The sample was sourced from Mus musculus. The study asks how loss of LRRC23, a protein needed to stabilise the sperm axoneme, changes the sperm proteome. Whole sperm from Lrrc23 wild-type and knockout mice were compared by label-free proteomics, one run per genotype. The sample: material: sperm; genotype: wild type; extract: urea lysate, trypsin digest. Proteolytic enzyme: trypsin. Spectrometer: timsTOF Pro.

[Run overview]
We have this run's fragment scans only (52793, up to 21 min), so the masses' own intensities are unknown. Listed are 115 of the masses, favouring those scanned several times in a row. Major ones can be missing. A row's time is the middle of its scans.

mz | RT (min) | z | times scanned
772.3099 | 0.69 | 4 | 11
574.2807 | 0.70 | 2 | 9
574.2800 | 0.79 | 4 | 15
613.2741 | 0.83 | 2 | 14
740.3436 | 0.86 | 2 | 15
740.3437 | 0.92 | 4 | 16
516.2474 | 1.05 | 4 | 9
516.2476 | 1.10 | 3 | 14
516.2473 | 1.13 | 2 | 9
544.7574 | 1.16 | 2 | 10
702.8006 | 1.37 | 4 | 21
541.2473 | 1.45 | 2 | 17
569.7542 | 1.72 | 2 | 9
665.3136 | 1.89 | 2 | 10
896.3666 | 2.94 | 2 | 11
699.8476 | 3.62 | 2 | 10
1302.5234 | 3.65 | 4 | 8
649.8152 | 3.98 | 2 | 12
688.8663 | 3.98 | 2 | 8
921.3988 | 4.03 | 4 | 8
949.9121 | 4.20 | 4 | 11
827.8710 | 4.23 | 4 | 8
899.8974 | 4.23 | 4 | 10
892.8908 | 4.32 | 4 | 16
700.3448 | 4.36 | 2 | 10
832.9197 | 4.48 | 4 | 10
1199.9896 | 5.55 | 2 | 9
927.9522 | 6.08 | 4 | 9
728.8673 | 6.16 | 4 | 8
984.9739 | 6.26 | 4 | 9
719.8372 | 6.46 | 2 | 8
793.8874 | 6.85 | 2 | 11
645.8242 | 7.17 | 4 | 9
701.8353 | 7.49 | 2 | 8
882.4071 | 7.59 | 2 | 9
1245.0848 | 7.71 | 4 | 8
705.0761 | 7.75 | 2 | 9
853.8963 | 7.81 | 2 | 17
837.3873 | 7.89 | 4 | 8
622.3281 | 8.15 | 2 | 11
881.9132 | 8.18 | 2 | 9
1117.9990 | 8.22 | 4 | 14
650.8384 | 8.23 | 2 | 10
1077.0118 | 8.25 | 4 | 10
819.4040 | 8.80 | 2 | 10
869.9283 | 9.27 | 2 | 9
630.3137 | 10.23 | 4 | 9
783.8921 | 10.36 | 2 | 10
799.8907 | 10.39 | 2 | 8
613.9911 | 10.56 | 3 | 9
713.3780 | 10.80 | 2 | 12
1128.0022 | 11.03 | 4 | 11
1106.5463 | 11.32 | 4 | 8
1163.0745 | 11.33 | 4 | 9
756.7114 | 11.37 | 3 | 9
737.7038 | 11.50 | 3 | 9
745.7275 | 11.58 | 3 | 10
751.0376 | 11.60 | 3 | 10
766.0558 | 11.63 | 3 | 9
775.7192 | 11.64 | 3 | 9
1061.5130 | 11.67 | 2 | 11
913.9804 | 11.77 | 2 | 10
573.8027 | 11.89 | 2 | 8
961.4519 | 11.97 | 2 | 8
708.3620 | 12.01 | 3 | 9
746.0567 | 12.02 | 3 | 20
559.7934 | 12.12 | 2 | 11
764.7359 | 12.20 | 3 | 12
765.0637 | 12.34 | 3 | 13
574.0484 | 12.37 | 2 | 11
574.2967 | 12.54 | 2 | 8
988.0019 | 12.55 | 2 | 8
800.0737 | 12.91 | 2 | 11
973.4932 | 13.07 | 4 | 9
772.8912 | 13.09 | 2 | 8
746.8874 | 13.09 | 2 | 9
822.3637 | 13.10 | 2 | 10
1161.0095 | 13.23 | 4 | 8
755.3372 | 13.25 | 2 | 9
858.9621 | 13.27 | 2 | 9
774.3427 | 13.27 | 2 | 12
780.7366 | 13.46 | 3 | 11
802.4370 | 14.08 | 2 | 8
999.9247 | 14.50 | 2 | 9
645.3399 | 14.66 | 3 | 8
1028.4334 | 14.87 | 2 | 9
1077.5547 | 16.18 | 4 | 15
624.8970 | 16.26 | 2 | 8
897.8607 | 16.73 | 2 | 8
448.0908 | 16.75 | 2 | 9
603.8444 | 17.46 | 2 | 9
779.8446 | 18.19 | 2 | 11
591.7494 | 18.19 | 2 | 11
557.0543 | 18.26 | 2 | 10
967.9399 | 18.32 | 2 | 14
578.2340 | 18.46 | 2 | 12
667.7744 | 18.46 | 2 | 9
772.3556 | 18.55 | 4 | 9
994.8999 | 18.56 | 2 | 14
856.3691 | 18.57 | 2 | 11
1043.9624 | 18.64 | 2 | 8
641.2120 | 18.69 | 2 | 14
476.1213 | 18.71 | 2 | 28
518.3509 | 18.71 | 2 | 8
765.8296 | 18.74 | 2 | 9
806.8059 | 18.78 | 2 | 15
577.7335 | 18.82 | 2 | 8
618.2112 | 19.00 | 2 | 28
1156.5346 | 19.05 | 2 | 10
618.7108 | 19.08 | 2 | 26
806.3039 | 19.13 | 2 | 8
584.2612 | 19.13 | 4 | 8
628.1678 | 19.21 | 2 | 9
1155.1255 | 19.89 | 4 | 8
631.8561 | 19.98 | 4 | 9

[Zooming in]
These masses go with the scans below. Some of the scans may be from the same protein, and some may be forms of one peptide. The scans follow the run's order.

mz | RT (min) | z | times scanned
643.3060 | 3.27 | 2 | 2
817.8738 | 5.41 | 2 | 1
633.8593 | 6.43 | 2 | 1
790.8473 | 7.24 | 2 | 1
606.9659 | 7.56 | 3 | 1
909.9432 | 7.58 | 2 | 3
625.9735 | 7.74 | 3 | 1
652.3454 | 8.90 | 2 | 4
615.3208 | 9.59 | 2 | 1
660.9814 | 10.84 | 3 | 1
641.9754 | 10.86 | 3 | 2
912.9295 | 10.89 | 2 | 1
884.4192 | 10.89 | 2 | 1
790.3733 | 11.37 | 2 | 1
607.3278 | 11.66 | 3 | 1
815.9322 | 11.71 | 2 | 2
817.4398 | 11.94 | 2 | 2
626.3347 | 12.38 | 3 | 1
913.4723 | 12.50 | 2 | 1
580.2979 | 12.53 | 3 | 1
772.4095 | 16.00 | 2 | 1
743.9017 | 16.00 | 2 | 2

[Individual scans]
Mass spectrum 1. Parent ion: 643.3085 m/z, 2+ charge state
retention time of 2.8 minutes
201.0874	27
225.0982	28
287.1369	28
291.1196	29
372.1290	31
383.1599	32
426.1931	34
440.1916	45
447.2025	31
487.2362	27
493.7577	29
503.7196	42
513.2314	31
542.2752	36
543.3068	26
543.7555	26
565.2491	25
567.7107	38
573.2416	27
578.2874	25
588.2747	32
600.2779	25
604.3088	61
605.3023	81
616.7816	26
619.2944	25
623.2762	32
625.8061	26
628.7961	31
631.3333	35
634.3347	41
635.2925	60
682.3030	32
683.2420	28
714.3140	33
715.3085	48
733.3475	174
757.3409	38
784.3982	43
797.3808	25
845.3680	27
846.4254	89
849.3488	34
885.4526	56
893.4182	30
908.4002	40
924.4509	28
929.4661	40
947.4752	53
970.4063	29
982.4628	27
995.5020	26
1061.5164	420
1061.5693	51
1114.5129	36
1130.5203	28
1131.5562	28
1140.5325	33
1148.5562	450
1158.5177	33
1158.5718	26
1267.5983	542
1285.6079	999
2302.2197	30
Peak identities:
* 604.3088 = y5
* 733.3475 = y6 +E
* 846.4254 = y7 +L
* 947.4752 = y8 +T
* 1061.5164 = y9 +N
* 1148.5562 = y10 +S
* 225.0982 = b2 +HS
* 440.1916 = b4 +NT
* 682.3030 = b6 +LE
* 982.4628 = b9 +QTA
* 287.1369 = y2-NH3
* 929.4661 = y8-H2O
* 893.4182 = b8-H2O
* 447.2025 = b8-H2O++
* 1285.6079 = parent
Peptide: HSNTLEQTAER [high, 99%]

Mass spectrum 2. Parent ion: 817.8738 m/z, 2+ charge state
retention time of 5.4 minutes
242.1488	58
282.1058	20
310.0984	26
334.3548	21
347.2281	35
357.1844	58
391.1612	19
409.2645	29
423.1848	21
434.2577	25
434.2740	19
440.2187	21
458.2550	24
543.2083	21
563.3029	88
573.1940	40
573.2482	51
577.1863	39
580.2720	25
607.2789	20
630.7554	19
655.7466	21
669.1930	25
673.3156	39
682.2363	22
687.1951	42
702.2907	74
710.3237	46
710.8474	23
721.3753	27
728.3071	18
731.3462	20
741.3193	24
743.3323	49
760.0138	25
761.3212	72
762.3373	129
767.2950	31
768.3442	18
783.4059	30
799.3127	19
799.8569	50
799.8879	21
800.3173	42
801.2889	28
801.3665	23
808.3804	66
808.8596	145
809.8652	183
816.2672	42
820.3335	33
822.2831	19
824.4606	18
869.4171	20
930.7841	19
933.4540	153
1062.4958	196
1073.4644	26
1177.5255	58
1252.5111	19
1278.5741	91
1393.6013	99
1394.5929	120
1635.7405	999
Peak identities:
* 347.2281 = y3 +SLK
* 434.2577 = y4 +S
* 563.3029 = y5 +E
* 721.3753 = y7 +SA
* 933.4540 = y9 +DP
* 1062.4958 = y10 +E
* 1177.5255 = y11 +D
* 1278.5741 = y12 +T
* 1393.6013 = y13 +D
* 761.3212 = y14++ +Q
* 242.1488 = b2 +LQ
* 573.2482 = b5 +DTD
* 702.2907 = b6 +E
* 440.2187 = b4-H2O
* 799.3127 = b7-H2O
* 808.8596 = parent-H2O++
* 1394.5929 = y13 M+1
Peptide: LQDTDEDPSAESSLK [high, 99%]

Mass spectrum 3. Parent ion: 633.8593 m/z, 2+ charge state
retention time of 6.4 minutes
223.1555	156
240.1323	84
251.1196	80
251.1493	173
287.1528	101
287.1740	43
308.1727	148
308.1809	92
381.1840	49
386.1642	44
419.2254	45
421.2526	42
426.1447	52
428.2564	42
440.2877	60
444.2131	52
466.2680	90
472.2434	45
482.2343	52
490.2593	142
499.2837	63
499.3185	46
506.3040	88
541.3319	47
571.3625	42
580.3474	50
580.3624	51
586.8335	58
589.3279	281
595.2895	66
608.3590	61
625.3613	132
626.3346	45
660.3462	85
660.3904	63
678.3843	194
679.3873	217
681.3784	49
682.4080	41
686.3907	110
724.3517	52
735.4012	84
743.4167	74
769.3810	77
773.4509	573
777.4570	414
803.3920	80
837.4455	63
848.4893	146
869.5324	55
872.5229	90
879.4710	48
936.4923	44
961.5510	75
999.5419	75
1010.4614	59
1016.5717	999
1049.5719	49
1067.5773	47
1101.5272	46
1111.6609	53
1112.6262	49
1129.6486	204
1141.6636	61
Peak identities:
* 419.2254 = y4
* 490.2593 = y5 +A
* 589.3279 = y6 +V
* 773.4509 = y8 +LA
* 872.5229 = y9 +V
* 1016.5717 = y11 +GS
* 1129.6486 = y12 +I
* 251.1493 = b2 +HI
* 308.1727 = b3 +G
* 678.3843 = b7
* 777.4570 = b8 +V
* 848.4893 = b9 +A
* 472.2434 = y5-H2O
* 428.2564 = y9-NH3++
* 999.5419 = y11-NH3
* 1111.6609 = y12-H2O
* 1112.6262 = y12-NH3
* 660.3904 = b7-H2O
* 223.1555 = a2
Peptide: HIGSVLAVAGSQK [high, 99%]

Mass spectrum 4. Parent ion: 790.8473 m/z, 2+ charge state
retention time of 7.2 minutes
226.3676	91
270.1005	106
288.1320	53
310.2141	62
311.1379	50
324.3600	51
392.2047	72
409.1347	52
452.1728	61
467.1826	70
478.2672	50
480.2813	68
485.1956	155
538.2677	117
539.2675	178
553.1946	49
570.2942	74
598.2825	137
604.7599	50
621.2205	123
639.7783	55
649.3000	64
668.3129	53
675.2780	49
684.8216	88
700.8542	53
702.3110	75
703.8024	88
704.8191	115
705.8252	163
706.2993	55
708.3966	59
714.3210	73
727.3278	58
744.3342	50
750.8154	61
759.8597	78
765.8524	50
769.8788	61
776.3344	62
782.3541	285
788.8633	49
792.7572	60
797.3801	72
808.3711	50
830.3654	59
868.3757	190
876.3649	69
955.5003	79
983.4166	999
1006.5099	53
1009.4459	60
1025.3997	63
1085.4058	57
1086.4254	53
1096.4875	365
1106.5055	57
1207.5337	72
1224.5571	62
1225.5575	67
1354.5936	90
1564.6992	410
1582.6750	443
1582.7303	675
Peak identities:
* 538.2677 = y4
* 868.3757 = y7 +SNE
* 983.4166 = y8 +D
* 1096.4875 = y9 +I
* 1224.5571 = y10 +Q
* 704.8191 = y12++ +PS
* 485.1956 = b4
* 598.2825 = b5 +I
* 649.3000 = y5-H2O
* 1207.5337 = y10-NH3
* 467.1826 = b4-H2O
* 1025.3997 = b9-H2O
* 1225.5575 = y10 M+1
Peptide: [+57.0215]-DPSQIDSNEPYMK [medium, 70%]; or D[+57.0215]PSQIDSNEPYMK [very low, 5%]

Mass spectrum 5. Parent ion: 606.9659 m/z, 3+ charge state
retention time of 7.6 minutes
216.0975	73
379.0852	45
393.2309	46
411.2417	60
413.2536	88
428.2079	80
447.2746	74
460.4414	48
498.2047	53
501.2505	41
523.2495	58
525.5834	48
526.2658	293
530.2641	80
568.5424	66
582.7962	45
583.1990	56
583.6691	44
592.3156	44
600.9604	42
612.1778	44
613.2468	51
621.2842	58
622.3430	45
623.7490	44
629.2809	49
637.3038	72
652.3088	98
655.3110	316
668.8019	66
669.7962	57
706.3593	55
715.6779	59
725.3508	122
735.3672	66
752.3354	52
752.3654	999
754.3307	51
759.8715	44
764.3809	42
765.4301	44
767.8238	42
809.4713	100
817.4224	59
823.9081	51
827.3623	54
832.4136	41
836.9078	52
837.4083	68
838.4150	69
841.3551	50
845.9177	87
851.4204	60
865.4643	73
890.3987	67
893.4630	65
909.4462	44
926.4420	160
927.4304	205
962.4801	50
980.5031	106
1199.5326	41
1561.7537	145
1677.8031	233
Peak identities:
* 411.2417 = y3 +VHR
* 526.2658 = y4 +D
* 655.3110 = y5 +E
* 752.3654 = y6 +P
* 926.4420 = y8 +SS
* 1199.5326 = y10 +C[+57.0215]L
* 668.8019 = y11++ +H
* 725.3508 = y12++ +L
* 845.9177 = y14++ +QL
* 893.4630 = b8
* 980.5031 = b9 +S
* 582.7962 = b11++ +SP
* 393.2309 = y3-H2O
* 637.3038 = y5-H2O
* 836.9078 = y14-H2O++
* 837.4083 = y14-NH3++
* 962.4801 = b9-H2O
* 865.4643 = a8
* 600.9604 = parent-H2O+++
Peptide: GAQLLHC[+57.0215]LSSPEDVHR [high, 99%]

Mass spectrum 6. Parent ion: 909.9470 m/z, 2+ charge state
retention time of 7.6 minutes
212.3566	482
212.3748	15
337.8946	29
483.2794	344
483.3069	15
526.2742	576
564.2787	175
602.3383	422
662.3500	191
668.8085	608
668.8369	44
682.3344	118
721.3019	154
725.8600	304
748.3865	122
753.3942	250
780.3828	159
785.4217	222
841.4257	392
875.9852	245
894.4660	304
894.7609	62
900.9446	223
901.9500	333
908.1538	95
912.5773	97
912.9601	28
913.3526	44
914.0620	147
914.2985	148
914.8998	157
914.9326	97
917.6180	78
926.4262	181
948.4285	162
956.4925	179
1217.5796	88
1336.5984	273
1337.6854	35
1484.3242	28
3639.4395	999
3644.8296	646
The same neutral mass as scan 5, in a different charge state and at about the same time. Shared peaks include that scan's y4, y8 and y11++.
Peak identities:
* 526.2742 = y4
* 926.4262 = y8
* 1336.5984 = y11 +HC[+57.0215]L
* 668.8085 = y11++
* 780.3828 = b7
* 602.3383 = b6-H2O
* 900.9446 = parent-H2O++
Peptide: GAQLLHC[+57.0215]LSSPEDVHR [fairly high, 90%]

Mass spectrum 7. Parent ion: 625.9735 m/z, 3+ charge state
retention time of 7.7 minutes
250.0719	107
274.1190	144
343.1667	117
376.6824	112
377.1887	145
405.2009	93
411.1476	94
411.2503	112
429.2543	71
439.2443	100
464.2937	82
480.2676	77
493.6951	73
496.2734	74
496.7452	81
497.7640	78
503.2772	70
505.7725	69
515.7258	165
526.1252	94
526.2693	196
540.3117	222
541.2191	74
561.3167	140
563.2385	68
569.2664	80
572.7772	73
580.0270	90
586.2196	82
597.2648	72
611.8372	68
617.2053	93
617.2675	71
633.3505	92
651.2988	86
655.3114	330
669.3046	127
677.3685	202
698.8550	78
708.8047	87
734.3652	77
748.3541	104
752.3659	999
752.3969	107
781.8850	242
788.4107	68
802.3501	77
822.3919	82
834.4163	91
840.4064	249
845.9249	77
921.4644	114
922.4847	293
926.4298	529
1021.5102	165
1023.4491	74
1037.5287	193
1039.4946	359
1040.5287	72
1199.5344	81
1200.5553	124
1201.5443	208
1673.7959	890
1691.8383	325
Against scan 5, this peptide measures about 57.02 Da heavier. The peaks in common include scan 5's y3, y4, y5, y6, y8, y10 and y14++. Shifted by that mass: scan 5's b9 to 1037.5287.
Peak identities:
* 411.2503 = y3 +VHR
* 526.2693 = y4 +D
* 655.3114 = y5 +E
* 752.3659 = y6 +P
* 376.6824 = y6++
* 926.4298 = y8 +SS
* 1199.5344 = y10 +C[+57.0215]L
* 781.8850 = y13++ +LLH
* 845.9249 = y14++ +Q
* 540.3117 = b5
* 677.3685 = b6 +H
* 1037.5287 = b9 +C[+57.0215]LS
* 1021.5102 = y9-H2O
* 1673.7959 = y14-NH3
* 274.1190 = int(C[+57.0215]L)
Peptide: [+57.0215]-GAQLLHC[+57.0215]LSSPEDVHR [medium, 70%]

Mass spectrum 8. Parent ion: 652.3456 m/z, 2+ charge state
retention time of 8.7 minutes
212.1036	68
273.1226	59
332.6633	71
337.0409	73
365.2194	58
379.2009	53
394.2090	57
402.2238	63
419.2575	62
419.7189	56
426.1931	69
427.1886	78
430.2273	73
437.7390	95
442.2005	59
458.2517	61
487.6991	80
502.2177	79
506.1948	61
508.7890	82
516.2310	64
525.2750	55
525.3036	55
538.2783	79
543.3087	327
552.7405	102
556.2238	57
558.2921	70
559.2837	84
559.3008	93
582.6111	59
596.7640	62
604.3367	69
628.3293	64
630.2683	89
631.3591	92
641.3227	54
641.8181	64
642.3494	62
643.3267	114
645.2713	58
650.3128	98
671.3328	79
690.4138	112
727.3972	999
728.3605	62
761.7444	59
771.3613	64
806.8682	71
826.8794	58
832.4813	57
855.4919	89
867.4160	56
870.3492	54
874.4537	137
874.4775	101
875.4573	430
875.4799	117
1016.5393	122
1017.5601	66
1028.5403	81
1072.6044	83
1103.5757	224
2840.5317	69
Peak identities:
* 543.3087 = y4
* 727.3972 = y6 +PS
* 874.4775 = y7 +F
* 437.7390 = y7++
* 1016.5393 = y9 +AA
* 1103.5757 = y10 +S
* 430.2273 = b5
* 525.3036 = y4-H2O
* 559.2837 = b6-H2O
Peptide: VTSAAFPSPIE[+57.0215]K [very low, 35%]

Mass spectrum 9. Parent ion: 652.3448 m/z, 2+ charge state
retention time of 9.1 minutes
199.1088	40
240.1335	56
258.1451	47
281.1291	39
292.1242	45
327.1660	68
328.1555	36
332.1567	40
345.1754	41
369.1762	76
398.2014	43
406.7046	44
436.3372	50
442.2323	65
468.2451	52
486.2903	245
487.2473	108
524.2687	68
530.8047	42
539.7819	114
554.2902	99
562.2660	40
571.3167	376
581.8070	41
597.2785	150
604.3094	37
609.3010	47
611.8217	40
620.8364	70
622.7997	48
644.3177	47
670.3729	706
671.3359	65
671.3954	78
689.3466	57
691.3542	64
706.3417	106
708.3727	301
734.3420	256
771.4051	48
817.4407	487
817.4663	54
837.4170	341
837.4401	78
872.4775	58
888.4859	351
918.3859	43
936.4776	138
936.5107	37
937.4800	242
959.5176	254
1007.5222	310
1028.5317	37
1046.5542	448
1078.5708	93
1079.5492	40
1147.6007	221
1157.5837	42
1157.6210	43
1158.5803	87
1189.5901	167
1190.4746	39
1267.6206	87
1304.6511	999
Peak identities:
* 486.2903 = y4
* 670.3729 = y6 +PS
* 817.4407 = y7 +F
* 888.4859 = y8 +A
* 959.5176 = y9 +A
* 1046.5542 = y10 +S
* 1147.6007 = y11 +T
* 258.1451 = b2 +[+57.0215]-VT
* 345.1754 = b3 +S
* 487.2473 = b5 +AA
* 1028.5317 = b10
* 1157.5837 = b11 +E
* 240.1335 = b2-H2O
* 327.1660 = b3-H2O
* 398.2014 = b4-H2O
* 332.1567 = int(FPS)
* 524.2687 = int(PSPIE)
Peptide: [+57.0215]-VTSAAFPSPIEK [medium, 80%]

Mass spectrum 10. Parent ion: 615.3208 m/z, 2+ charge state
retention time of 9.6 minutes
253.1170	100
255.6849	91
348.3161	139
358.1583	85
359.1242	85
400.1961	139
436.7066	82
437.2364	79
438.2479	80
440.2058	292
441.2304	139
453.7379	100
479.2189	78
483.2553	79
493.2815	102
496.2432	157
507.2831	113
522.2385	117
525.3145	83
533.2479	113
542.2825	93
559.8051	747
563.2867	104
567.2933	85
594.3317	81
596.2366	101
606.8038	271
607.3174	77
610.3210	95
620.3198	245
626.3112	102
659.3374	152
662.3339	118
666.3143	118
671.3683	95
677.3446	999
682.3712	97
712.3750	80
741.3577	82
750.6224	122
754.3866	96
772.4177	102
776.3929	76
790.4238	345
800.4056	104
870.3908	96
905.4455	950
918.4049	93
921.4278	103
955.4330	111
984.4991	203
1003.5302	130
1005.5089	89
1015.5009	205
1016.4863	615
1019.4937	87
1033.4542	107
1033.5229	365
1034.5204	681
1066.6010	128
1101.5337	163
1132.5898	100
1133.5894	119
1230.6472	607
Peak identities:
* 620.3198 = y5
* 677.3446 = y6 +G
* 790.4238 = y7 +L
* 905.4455 = y8 +D
* 1033.5229 = y9 +Q
* 1132.5898 = y10 +V
* 440.2058 = b4
* 610.3210 = b6 +LG
* 955.4330 = b9 +TED
* 659.3374 = y6-H2O
* 772.4177 = y7-H2O
* 1015.5009 = y9-H2O
* 1016.4863 = y9-NH3
* 606.8038 = parent-NH3++
* 1133.5894 = y10 M+1
Peptide: PVQDLGTEDKK [high, 99%]

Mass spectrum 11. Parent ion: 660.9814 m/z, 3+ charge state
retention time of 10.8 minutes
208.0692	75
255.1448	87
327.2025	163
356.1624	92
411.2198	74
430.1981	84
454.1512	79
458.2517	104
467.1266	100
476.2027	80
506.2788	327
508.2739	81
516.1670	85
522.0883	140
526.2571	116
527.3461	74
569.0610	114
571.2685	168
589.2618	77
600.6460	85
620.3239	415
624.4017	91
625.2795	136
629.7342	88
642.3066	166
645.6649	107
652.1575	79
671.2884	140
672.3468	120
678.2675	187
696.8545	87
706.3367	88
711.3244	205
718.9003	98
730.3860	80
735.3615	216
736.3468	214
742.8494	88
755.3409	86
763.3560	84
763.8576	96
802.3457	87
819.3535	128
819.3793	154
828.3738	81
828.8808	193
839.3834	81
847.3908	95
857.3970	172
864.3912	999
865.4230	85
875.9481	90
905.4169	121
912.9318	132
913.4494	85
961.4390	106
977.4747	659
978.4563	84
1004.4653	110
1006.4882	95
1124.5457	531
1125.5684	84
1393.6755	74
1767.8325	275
Peak identities:
* 506.2788 = y4
* 620.3239 = y5 +N
* 735.3615 = y6 +D
* 864.3912 = y7 +E
* 977.4747 = y8 +I
* 1124.5457 = y9 +F
* 763.3560 = y13++
* 1767.8325 = y15 +IE
* 912.9318 = y16++ +G
* 327.2025 = b3 +[+57.0215]-VGI
* 571.2685 = b5 +ED
* 642.3066 = b6 +A
* 857.3970 = b8 +SQ
* 1004.4653 = b9 +F
* 255.1448 = y2-NH3
* 819.3535 = y14-NH3++
* 711.3244 = b7-H2O
* 839.3834 = b8-H2O
* 763.8576 = y13++ M+1
Peptide: [+57.0215]-VGIEDASQFIEDNPHPR [fairly high, 85%]

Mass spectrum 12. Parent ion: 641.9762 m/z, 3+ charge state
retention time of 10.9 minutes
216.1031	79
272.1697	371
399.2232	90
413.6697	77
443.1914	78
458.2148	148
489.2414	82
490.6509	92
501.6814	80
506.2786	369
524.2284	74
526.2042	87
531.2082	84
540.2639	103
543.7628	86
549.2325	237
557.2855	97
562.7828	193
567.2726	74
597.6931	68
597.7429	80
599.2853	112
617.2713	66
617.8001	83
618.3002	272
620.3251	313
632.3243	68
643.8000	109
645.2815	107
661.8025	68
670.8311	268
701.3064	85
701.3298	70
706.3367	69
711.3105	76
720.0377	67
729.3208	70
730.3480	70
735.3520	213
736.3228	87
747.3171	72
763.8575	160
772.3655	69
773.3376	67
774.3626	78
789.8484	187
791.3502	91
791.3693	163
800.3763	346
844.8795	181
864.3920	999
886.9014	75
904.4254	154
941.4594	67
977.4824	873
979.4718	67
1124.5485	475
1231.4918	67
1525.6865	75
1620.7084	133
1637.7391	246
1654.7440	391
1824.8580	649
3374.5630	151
Against scan 11, the neutral mass is about 57.02 Da lighter. Recurring here: that scan's y4, y5, y6, y7, y8 and y9. Moved by the same mass: scan 11's b8 to 800.3763.
Peak identities:
* 272.1697 = y2 +PR
* 506.2786 = y4 +PH
* 620.3251 = y5 +N
* 735.3520 = y6 +D
* 864.3920 = y7 +E
* 977.4824 = y8 +I
* 489.2414 = y8++
* 1124.5485 = y9 +F
* 562.7828 = y9++
* 1525.6865 = y13
* 1654.7440 = y14 +E
* 1824.8580 = y16 +GI
* 399.2232 = b4
* 800.3763 = b8
* 617.8001 = y10-H2O++
* 618.3002 = y10-NH3++
* 661.8025 = y11-NH3++
* 1637.7391 = y14-NH3
* 904.4254 = y16-NH3++
* 567.2726 = b6-H2O
Peptide: VGIEDASQFIEDNPHPR [high, 99%]

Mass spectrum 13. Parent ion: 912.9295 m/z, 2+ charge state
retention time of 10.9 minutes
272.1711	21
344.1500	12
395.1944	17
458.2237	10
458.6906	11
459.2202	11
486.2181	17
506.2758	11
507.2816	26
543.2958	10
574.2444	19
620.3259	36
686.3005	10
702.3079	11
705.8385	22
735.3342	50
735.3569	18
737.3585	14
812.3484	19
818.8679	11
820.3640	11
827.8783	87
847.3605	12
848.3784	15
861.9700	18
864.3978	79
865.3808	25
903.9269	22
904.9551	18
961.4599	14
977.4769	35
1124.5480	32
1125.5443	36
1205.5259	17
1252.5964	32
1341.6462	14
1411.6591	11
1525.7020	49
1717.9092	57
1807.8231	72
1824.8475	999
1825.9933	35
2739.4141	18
Relative to scan 12, the neutral mass is about 99.06 Da lighter. The peaks in common include that scan's y2, y4, y5, y6, y7, y8, y9 and y13.
Peak identities:
* 272.1711 = y2 +PR
* 506.2758 = y4 +PH
* 620.3259 = y5 +N
* 735.3569 = y6 +D
* 864.3978 = y7 +E
* 977.4769 = y8 +I
* 1124.5480 = y9 +F
* 1252.5964 = y10 +Q
* 705.8385 = y12++ +AS
* 1525.7020 = y13 +D
* 827.8783 = y14++ +E
* 486.2181 = b5
* 848.3784 = b8 +SQF
* 961.4599 = b9 +I
* 1205.5259 = b11 +ED
* 847.3605 = y7-NH3
* 818.8679 = y14-H2O++
* 458.2237 = a5
* 903.9269 = parent-H2O++
* 1824.8475 = parent
* 1125.5443 = y9 M+1
Peptide: GIEDASQFIEDNPHPR [high, 99%]

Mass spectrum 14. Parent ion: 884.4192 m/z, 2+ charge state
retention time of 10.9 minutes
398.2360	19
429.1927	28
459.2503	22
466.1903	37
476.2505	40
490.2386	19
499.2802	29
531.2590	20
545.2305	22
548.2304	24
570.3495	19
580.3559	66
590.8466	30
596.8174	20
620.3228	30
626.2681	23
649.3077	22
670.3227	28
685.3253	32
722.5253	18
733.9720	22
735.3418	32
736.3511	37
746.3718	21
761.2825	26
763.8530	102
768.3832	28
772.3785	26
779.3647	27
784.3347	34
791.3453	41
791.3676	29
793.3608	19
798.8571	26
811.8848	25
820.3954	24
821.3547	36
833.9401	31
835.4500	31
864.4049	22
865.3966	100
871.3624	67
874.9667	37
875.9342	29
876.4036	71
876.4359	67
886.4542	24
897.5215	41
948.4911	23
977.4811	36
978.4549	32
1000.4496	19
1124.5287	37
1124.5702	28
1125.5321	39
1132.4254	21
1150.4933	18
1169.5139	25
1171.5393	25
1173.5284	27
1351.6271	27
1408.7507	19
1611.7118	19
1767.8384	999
Compared with scan 13, the neutral mass is about 57.02 Da lighter. The peaks in common include scan 13's y5, y6, y7, y8 and y9. Moved by the same mass: that scan's b5 to 429.1927 (b4 here), b8 to 791.3676 (b7 here).
Peak identities:
* 620.3228 = y5
* 735.3418 = y6 +D
* 864.4049 = y7 +E
* 977.4811 = y8 +I
* 1124.5287 = y9 +F
* 670.3227 = y11++ +SQ
* 429.1927 = b4
* 791.3676 = b7 +SQF
* 626.2681 = b6-H2O
* 1125.5321 = y9 M+1
Peptide: IEDASQFIEDNPHPR [medium, 75%]

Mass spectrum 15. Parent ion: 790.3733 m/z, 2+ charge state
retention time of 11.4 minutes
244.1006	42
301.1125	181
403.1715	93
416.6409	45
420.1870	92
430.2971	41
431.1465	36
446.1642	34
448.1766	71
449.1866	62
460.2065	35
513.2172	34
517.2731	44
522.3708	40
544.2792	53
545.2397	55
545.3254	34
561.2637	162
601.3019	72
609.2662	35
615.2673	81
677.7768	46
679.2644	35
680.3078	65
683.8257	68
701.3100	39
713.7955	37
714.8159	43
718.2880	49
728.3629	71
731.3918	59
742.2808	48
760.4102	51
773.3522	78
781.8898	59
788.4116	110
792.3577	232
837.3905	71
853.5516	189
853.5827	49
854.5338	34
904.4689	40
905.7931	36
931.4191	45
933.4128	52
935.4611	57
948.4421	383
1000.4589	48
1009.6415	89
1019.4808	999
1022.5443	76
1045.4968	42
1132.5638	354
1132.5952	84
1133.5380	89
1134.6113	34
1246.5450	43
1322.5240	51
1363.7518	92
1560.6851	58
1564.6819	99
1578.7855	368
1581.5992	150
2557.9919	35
Peak identities:
* 430.2971 = y4
* 545.3254 = y5 +D
* 731.3918 = y7 +GE
* 788.4116 = y8 +G
* 948.4421 = y9 +C[+57.0215]
* 1019.4808 = y10 +A
* 1132.5638 = y11 +I
* 301.1125 = b3 +DQG
* 448.1766 = b4 +F
* 561.2637 = b5 +I
* 931.4191 = y9-NH3
* 615.2673 = b6-NH3
* 420.1870 = a4
Peptide: DQGFIAC[+57.0215]GGEDGLLK [high, 99%]

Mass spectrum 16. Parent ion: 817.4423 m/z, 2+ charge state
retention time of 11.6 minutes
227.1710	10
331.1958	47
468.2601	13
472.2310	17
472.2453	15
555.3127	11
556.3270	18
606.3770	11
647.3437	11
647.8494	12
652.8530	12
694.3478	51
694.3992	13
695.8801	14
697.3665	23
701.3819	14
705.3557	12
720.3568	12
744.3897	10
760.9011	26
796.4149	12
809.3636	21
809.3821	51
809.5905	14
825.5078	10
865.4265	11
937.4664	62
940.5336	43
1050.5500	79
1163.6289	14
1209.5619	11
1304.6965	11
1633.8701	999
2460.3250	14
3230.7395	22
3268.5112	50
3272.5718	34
Peak identities:
* 331.1958 = y3 +PSK
* 468.2601 = y4 +H
* 694.3478 = y6 +PE
* 809.3821 = y7 +D
* 937.4664 = y8 +K
* 1050.5500 = y9 +L
* 1163.6289 = y10 +I
* 760.9011 = y13++ +LDE
* 227.1710 = b2 +LL
* 825.5078 = b7
* 940.5336 = b8 +D
* 744.3897 = b13++
* 1633.8701 = parent
Peptide: LLDEILKDPEHPSK [high, 99%]

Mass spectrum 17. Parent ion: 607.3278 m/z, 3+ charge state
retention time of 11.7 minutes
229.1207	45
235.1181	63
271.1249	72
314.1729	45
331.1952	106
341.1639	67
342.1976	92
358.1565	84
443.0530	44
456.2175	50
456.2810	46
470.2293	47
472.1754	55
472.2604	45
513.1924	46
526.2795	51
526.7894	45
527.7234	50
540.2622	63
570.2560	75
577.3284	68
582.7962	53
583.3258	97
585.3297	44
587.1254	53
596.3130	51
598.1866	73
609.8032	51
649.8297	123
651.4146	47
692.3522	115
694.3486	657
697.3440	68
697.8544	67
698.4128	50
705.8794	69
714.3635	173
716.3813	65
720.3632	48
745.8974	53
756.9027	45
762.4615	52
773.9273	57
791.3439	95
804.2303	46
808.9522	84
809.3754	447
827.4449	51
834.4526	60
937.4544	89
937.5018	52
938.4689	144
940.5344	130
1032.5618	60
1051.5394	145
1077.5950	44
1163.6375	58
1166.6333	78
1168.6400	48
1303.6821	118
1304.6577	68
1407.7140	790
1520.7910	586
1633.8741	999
Relative to scan 16, the neutral mass is about 186.09 Da heavier. Recurring here: that scan's y3, y6, y7 and y10.
Peak identities:
* 331.1952 = y3 +PSK
* 694.3486 = y6 +PEH
* 809.3754 = y7 +D
* 1163.6375 = y10 +ILK
* 1407.7140 = y12 +DE
* 1520.7910 = y13 +L
* 1633.8741 = y14 +L
* 314.1729 = y3-NH3
* 235.1181 = int(HP)
* 358.1565 = int(LDE)
Peptide: SVLLDEILKDPEHPSK [fairly high, 90%]

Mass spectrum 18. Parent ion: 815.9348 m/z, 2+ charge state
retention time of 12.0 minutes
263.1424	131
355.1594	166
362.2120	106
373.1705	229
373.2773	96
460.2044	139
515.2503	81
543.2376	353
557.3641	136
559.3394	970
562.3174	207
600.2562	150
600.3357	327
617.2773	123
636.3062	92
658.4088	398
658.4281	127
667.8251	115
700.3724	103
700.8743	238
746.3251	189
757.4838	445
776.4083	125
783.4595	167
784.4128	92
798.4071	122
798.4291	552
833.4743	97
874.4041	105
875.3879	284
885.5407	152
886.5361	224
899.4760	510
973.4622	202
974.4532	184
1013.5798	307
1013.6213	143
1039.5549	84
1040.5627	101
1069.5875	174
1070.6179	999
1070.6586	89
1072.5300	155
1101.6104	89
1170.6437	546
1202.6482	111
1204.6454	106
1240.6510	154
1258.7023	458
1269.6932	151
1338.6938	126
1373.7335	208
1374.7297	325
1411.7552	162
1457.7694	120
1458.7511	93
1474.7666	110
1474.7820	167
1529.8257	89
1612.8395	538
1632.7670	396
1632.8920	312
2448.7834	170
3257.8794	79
Peak identities:
* 373.2773 = y3 +LLK
* 559.3394 = y5 +GE
* 658.4088 = y6 +V
* 757.4838 = y7 +V
* 885.5407 = y8 +Q
* 1013.5798 = y9 +Q
* 1070.6179 = y10 +G
* 1258.7023 = y12 +ST
* 1373.7335 = y13 +D
* 1474.7820 = y14 +T
* 373.1705 = b3 +[+57.0215]-VTD
* 460.2044 = b4 +S
* 746.3251 = b7 +TGQ
* 874.4041 = b8 +Q
* 973.4622 = b9 +V
* 1072.5300 = b10 +V
* 1457.7694 = y14-NH3
* 355.1594 = b3-H2O
* 543.2376 = b5-H2O
* 600.2562 = b6-H2O
* 1374.7297 = y13 M+1
Peptide: [+57.0215]-VTDSTGQQVVGELLK [fairly high, 90%]

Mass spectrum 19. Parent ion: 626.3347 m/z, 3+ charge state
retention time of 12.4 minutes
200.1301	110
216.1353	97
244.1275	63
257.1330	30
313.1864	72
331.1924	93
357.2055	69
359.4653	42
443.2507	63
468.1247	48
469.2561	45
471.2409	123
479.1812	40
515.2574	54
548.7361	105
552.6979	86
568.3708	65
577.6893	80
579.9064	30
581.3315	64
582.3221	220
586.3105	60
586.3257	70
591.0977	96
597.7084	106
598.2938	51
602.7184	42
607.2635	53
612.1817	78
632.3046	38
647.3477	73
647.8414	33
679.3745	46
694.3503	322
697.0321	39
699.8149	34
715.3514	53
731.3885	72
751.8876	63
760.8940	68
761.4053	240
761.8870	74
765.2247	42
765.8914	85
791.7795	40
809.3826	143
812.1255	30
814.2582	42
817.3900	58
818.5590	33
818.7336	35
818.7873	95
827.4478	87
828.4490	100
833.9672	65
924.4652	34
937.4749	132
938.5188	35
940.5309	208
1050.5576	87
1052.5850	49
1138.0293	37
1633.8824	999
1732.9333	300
Compared with scan 17, the neutral mass is about 57.02 Da heavier. Recurring here: that scan's y3, y6, y7 and y14.
Peak identities:
* 331.1924 = y3 +PSK
* 694.3503 = y6 +PEH
* 809.3826 = y7 +D
* 937.4749 = y8 +K
* 1050.5576 = y9 +L
* 582.3221 = y10++ +I
* 760.8940 = y13++ +LDE
* 1633.8824 = y14 +L
* 1732.9333 = y15 +V
* 244.1275 = b2 +[+57.0215]-SV
* 827.4478 = b7
* 940.5309 = b8 +L
* 313.1864 = y3-H2O
* 751.8876 = y13-H2O++
* 216.1353 = a2
* 471.2409 = int(LLDE)
Peptide: [+57.0215]-SVLLDEILKDPEHPSK [fairly high, 85%]

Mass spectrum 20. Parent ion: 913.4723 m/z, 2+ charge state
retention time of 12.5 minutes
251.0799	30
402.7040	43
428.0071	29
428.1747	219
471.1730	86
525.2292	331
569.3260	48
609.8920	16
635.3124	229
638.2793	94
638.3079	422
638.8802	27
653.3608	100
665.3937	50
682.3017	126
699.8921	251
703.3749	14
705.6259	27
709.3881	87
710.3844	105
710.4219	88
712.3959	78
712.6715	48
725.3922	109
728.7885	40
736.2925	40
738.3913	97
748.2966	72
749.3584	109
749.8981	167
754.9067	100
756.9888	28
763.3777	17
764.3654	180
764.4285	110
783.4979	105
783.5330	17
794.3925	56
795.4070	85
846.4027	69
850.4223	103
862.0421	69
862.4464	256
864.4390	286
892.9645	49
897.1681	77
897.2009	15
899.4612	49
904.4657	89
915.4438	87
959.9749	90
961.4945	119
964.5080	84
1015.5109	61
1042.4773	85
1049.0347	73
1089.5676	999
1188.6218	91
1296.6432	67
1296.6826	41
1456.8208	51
Peak identities:
* 635.3124 = y6
* 763.3777 = y7 +Q
* 862.4464 = y8 +V
* 961.4945 = y9 +V
* 1089.5676 = y11 +GA
* 1188.6218 = y12 +V
* 699.8921 = y14++ +PL
* 428.1747 = b5
* 525.2292 = b6 +P
* 638.3079 = b7 +L
* 794.3925 = b9 +VG
* 964.5080 = b11 +AV
* 1015.5109 = y10-NH3
* 754.9067 = y16-H2O++
* 904.4657 = parent-H2O++
Peptide: [-17.0265]-QTSAGPLVGAVVQGTNSTR [high, 99%]

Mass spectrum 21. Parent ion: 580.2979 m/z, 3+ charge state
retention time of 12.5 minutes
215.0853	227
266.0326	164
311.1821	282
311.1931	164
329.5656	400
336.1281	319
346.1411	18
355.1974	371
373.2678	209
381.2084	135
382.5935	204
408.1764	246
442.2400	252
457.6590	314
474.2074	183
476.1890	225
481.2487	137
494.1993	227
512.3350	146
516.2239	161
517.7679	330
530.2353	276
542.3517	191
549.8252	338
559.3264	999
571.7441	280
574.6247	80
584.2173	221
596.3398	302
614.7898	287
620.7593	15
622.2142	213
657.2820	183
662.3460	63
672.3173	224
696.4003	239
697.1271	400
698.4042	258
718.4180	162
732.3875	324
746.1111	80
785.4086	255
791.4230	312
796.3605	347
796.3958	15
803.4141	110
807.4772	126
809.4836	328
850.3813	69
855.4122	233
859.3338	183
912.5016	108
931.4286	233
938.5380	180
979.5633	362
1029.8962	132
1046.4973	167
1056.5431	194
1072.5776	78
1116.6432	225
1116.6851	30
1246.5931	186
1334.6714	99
Peak identities:
* 381.2084 = y3 +AYK
* 696.4003 = y6 +TTL
* 809.4836 = y7 +L
* 979.5633 = y9 +GL
* 1116.6432 = y10 +H
* 494.1993 = b4
* 549.8252 = y10-H2O++
* 476.1890 = b4-H2O
* 574.6247 = parent-NH3+++
Peptide: C[+57.0215]VFSEHGLLTTLAYK [fairly high, 90%]

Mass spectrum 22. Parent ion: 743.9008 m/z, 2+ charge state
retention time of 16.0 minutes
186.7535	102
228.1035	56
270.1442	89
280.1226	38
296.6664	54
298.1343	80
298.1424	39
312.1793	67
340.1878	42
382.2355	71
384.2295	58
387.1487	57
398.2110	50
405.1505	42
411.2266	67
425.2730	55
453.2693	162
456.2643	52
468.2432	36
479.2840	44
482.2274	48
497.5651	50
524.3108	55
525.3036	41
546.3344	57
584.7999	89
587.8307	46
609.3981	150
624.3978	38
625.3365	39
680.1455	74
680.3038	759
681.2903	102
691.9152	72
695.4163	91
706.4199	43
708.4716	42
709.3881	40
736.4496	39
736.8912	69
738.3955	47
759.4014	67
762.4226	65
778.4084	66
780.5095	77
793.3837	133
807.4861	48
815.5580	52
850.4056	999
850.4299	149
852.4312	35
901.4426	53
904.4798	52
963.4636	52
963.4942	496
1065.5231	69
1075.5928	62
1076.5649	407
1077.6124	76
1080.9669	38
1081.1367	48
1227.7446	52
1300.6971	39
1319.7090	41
Peak identities:
* 680.3038 = y5
* 793.3837 = y6 +L
* 850.4056 = y7 +G
* 963.4942 = y8 +L
* 1076.5649 = y9 +L
* 298.1424 = b3 +APE
* 411.2266 = b4 +I
* 524.3108 = b5 +L
* 807.4861 = b8 +LGL
* 1300.6971 = y11-H2O
* 270.1442 = a3
* 340.1878 = int(PEI)
* 453.2693 = int(PEIL)
Peptide: APEILLGLPFC[+57.0215]EK [high, 99%]

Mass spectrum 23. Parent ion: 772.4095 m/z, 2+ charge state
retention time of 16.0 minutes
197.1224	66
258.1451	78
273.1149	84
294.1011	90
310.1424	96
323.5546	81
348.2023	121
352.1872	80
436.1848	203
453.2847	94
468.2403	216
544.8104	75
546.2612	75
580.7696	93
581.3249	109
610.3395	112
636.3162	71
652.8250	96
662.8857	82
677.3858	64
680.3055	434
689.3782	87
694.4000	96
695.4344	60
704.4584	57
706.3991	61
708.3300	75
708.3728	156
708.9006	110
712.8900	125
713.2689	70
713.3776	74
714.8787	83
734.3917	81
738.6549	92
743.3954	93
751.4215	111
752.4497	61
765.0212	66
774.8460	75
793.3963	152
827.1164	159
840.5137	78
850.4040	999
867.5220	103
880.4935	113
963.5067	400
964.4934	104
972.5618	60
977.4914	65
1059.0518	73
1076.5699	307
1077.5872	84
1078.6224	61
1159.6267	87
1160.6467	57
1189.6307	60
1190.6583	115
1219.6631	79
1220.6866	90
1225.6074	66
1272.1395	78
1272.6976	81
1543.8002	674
Relative to scan 22, the neutral mass is about 57.02 Da heavier. Shared peaks include that scan's y5, y6, y7, y8 and y9. Shifted by that mass: that scan's b4 to 468.2403, b5 to 581.3249.
Peak identities:
* 436.1848 = y3 +C[+57.0215]EK
* 680.3055 = y5 +PF
* 793.3963 = y6 +L
* 850.4040 = y7 +G
* 963.5067 = y8 +L
* 1076.5699 = y9 +L
* 1189.6307 = y10 +I
* 708.3728 = y12++ +PE
* 468.2403 = b4
* 581.3249 = b5 +L
* 694.4000 = b6 +L
* 751.4215 = b7 +G
* 258.1451 = y2-H2O
* 1543.8002 = parent
Peptide: [+57.0215]-APEILLGLPFC[+57.0215]EK [fairly high, 90%]

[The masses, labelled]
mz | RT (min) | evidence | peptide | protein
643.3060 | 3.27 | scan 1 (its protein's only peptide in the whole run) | HSNTLEQTAER | Tsc22d2 (rests on one peptide)
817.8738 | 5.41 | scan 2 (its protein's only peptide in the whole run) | LQDTDEDPSAESSLK | RIKEN cDNA 2810408A11 gene (Q6NSU2) (rests on one peptide)
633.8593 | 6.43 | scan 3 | HIGSVLAVAGSQK | Wdr35
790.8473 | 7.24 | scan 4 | [+57.0215]-DPSQIDSNEPYMK (uncertain) | Eif3i, if the peptide is right
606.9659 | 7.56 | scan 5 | GAQLLHC[+57.0215]LSSPEDVHR | Zp3r
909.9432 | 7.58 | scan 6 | GAQLLHC[+57.0215]LSSPEDVHR | Zp3r
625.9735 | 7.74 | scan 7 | [+57.0215]-GAQLLHC[+57.0215]LSSPEDVHR (uncertain) | Zp3r, if the peptide is right
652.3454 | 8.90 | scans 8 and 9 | [+57.0215]-VTSAAFPSPIEK (uncertain) | -
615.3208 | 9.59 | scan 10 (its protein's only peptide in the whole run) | PVQDLGTEDKK | Spcs1 (rests on one peptide)
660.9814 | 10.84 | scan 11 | [+57.0215]-VGIEDASQFIEDNPHPR | Wdr35
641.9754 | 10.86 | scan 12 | VGIEDASQFIEDNPHPR | Wdr35
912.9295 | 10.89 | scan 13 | GIEDASQFIEDNPHPR | Wdr35
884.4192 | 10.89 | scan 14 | IEDASQFIEDNPHPR (uncertain) | Wdr35, if the peptide is right
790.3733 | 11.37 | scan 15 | DQGFIAC[+57.0215]GGEDGLLK | Wdr35
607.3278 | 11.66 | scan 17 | SVLLDEILKDPEHPSK | Wdr35
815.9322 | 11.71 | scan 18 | [+57.0215]-VTDSTGQQVVGELLK | Wdr35
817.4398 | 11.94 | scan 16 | LLDEILKDPEHPSK | Wdr35
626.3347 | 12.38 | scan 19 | [+57.0215]-SVLLDEILKDPEHPSK | Wdr35
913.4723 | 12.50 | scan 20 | [-17.0265]-QTSAGPLVGAVVQGTNSTR | Gk2
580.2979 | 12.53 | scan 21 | C[+57.0215]VFSEHGLLTTLAYK | Gk2
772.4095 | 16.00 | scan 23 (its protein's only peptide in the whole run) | [+57.0215]-APEILLGLPFC[+57.0215]EK | Hipk4 (rests on one peptide)
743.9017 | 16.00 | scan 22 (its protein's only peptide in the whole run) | APEILLGLPFC[+57.0215]EK | Hipk4 (rests on one peptide)

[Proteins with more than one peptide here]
- Scans 3, 11, 12, 13, 15, 16, 17, 18 and 19: 7 peptides of WD repeat-containing protein 35 (Wdr35, Q8BND3). These scans cover residues 25-39, 263-275, 576-590, 645-660 and 681-697 of its 1181 residues. Scan 14 may belong here too.
- Scans 20 and 21: 2 peptides of Glycerol kinase 2 (Gk2, Q9WU65). These scans cover residues 6-24 and 293-307 of its 554 residues.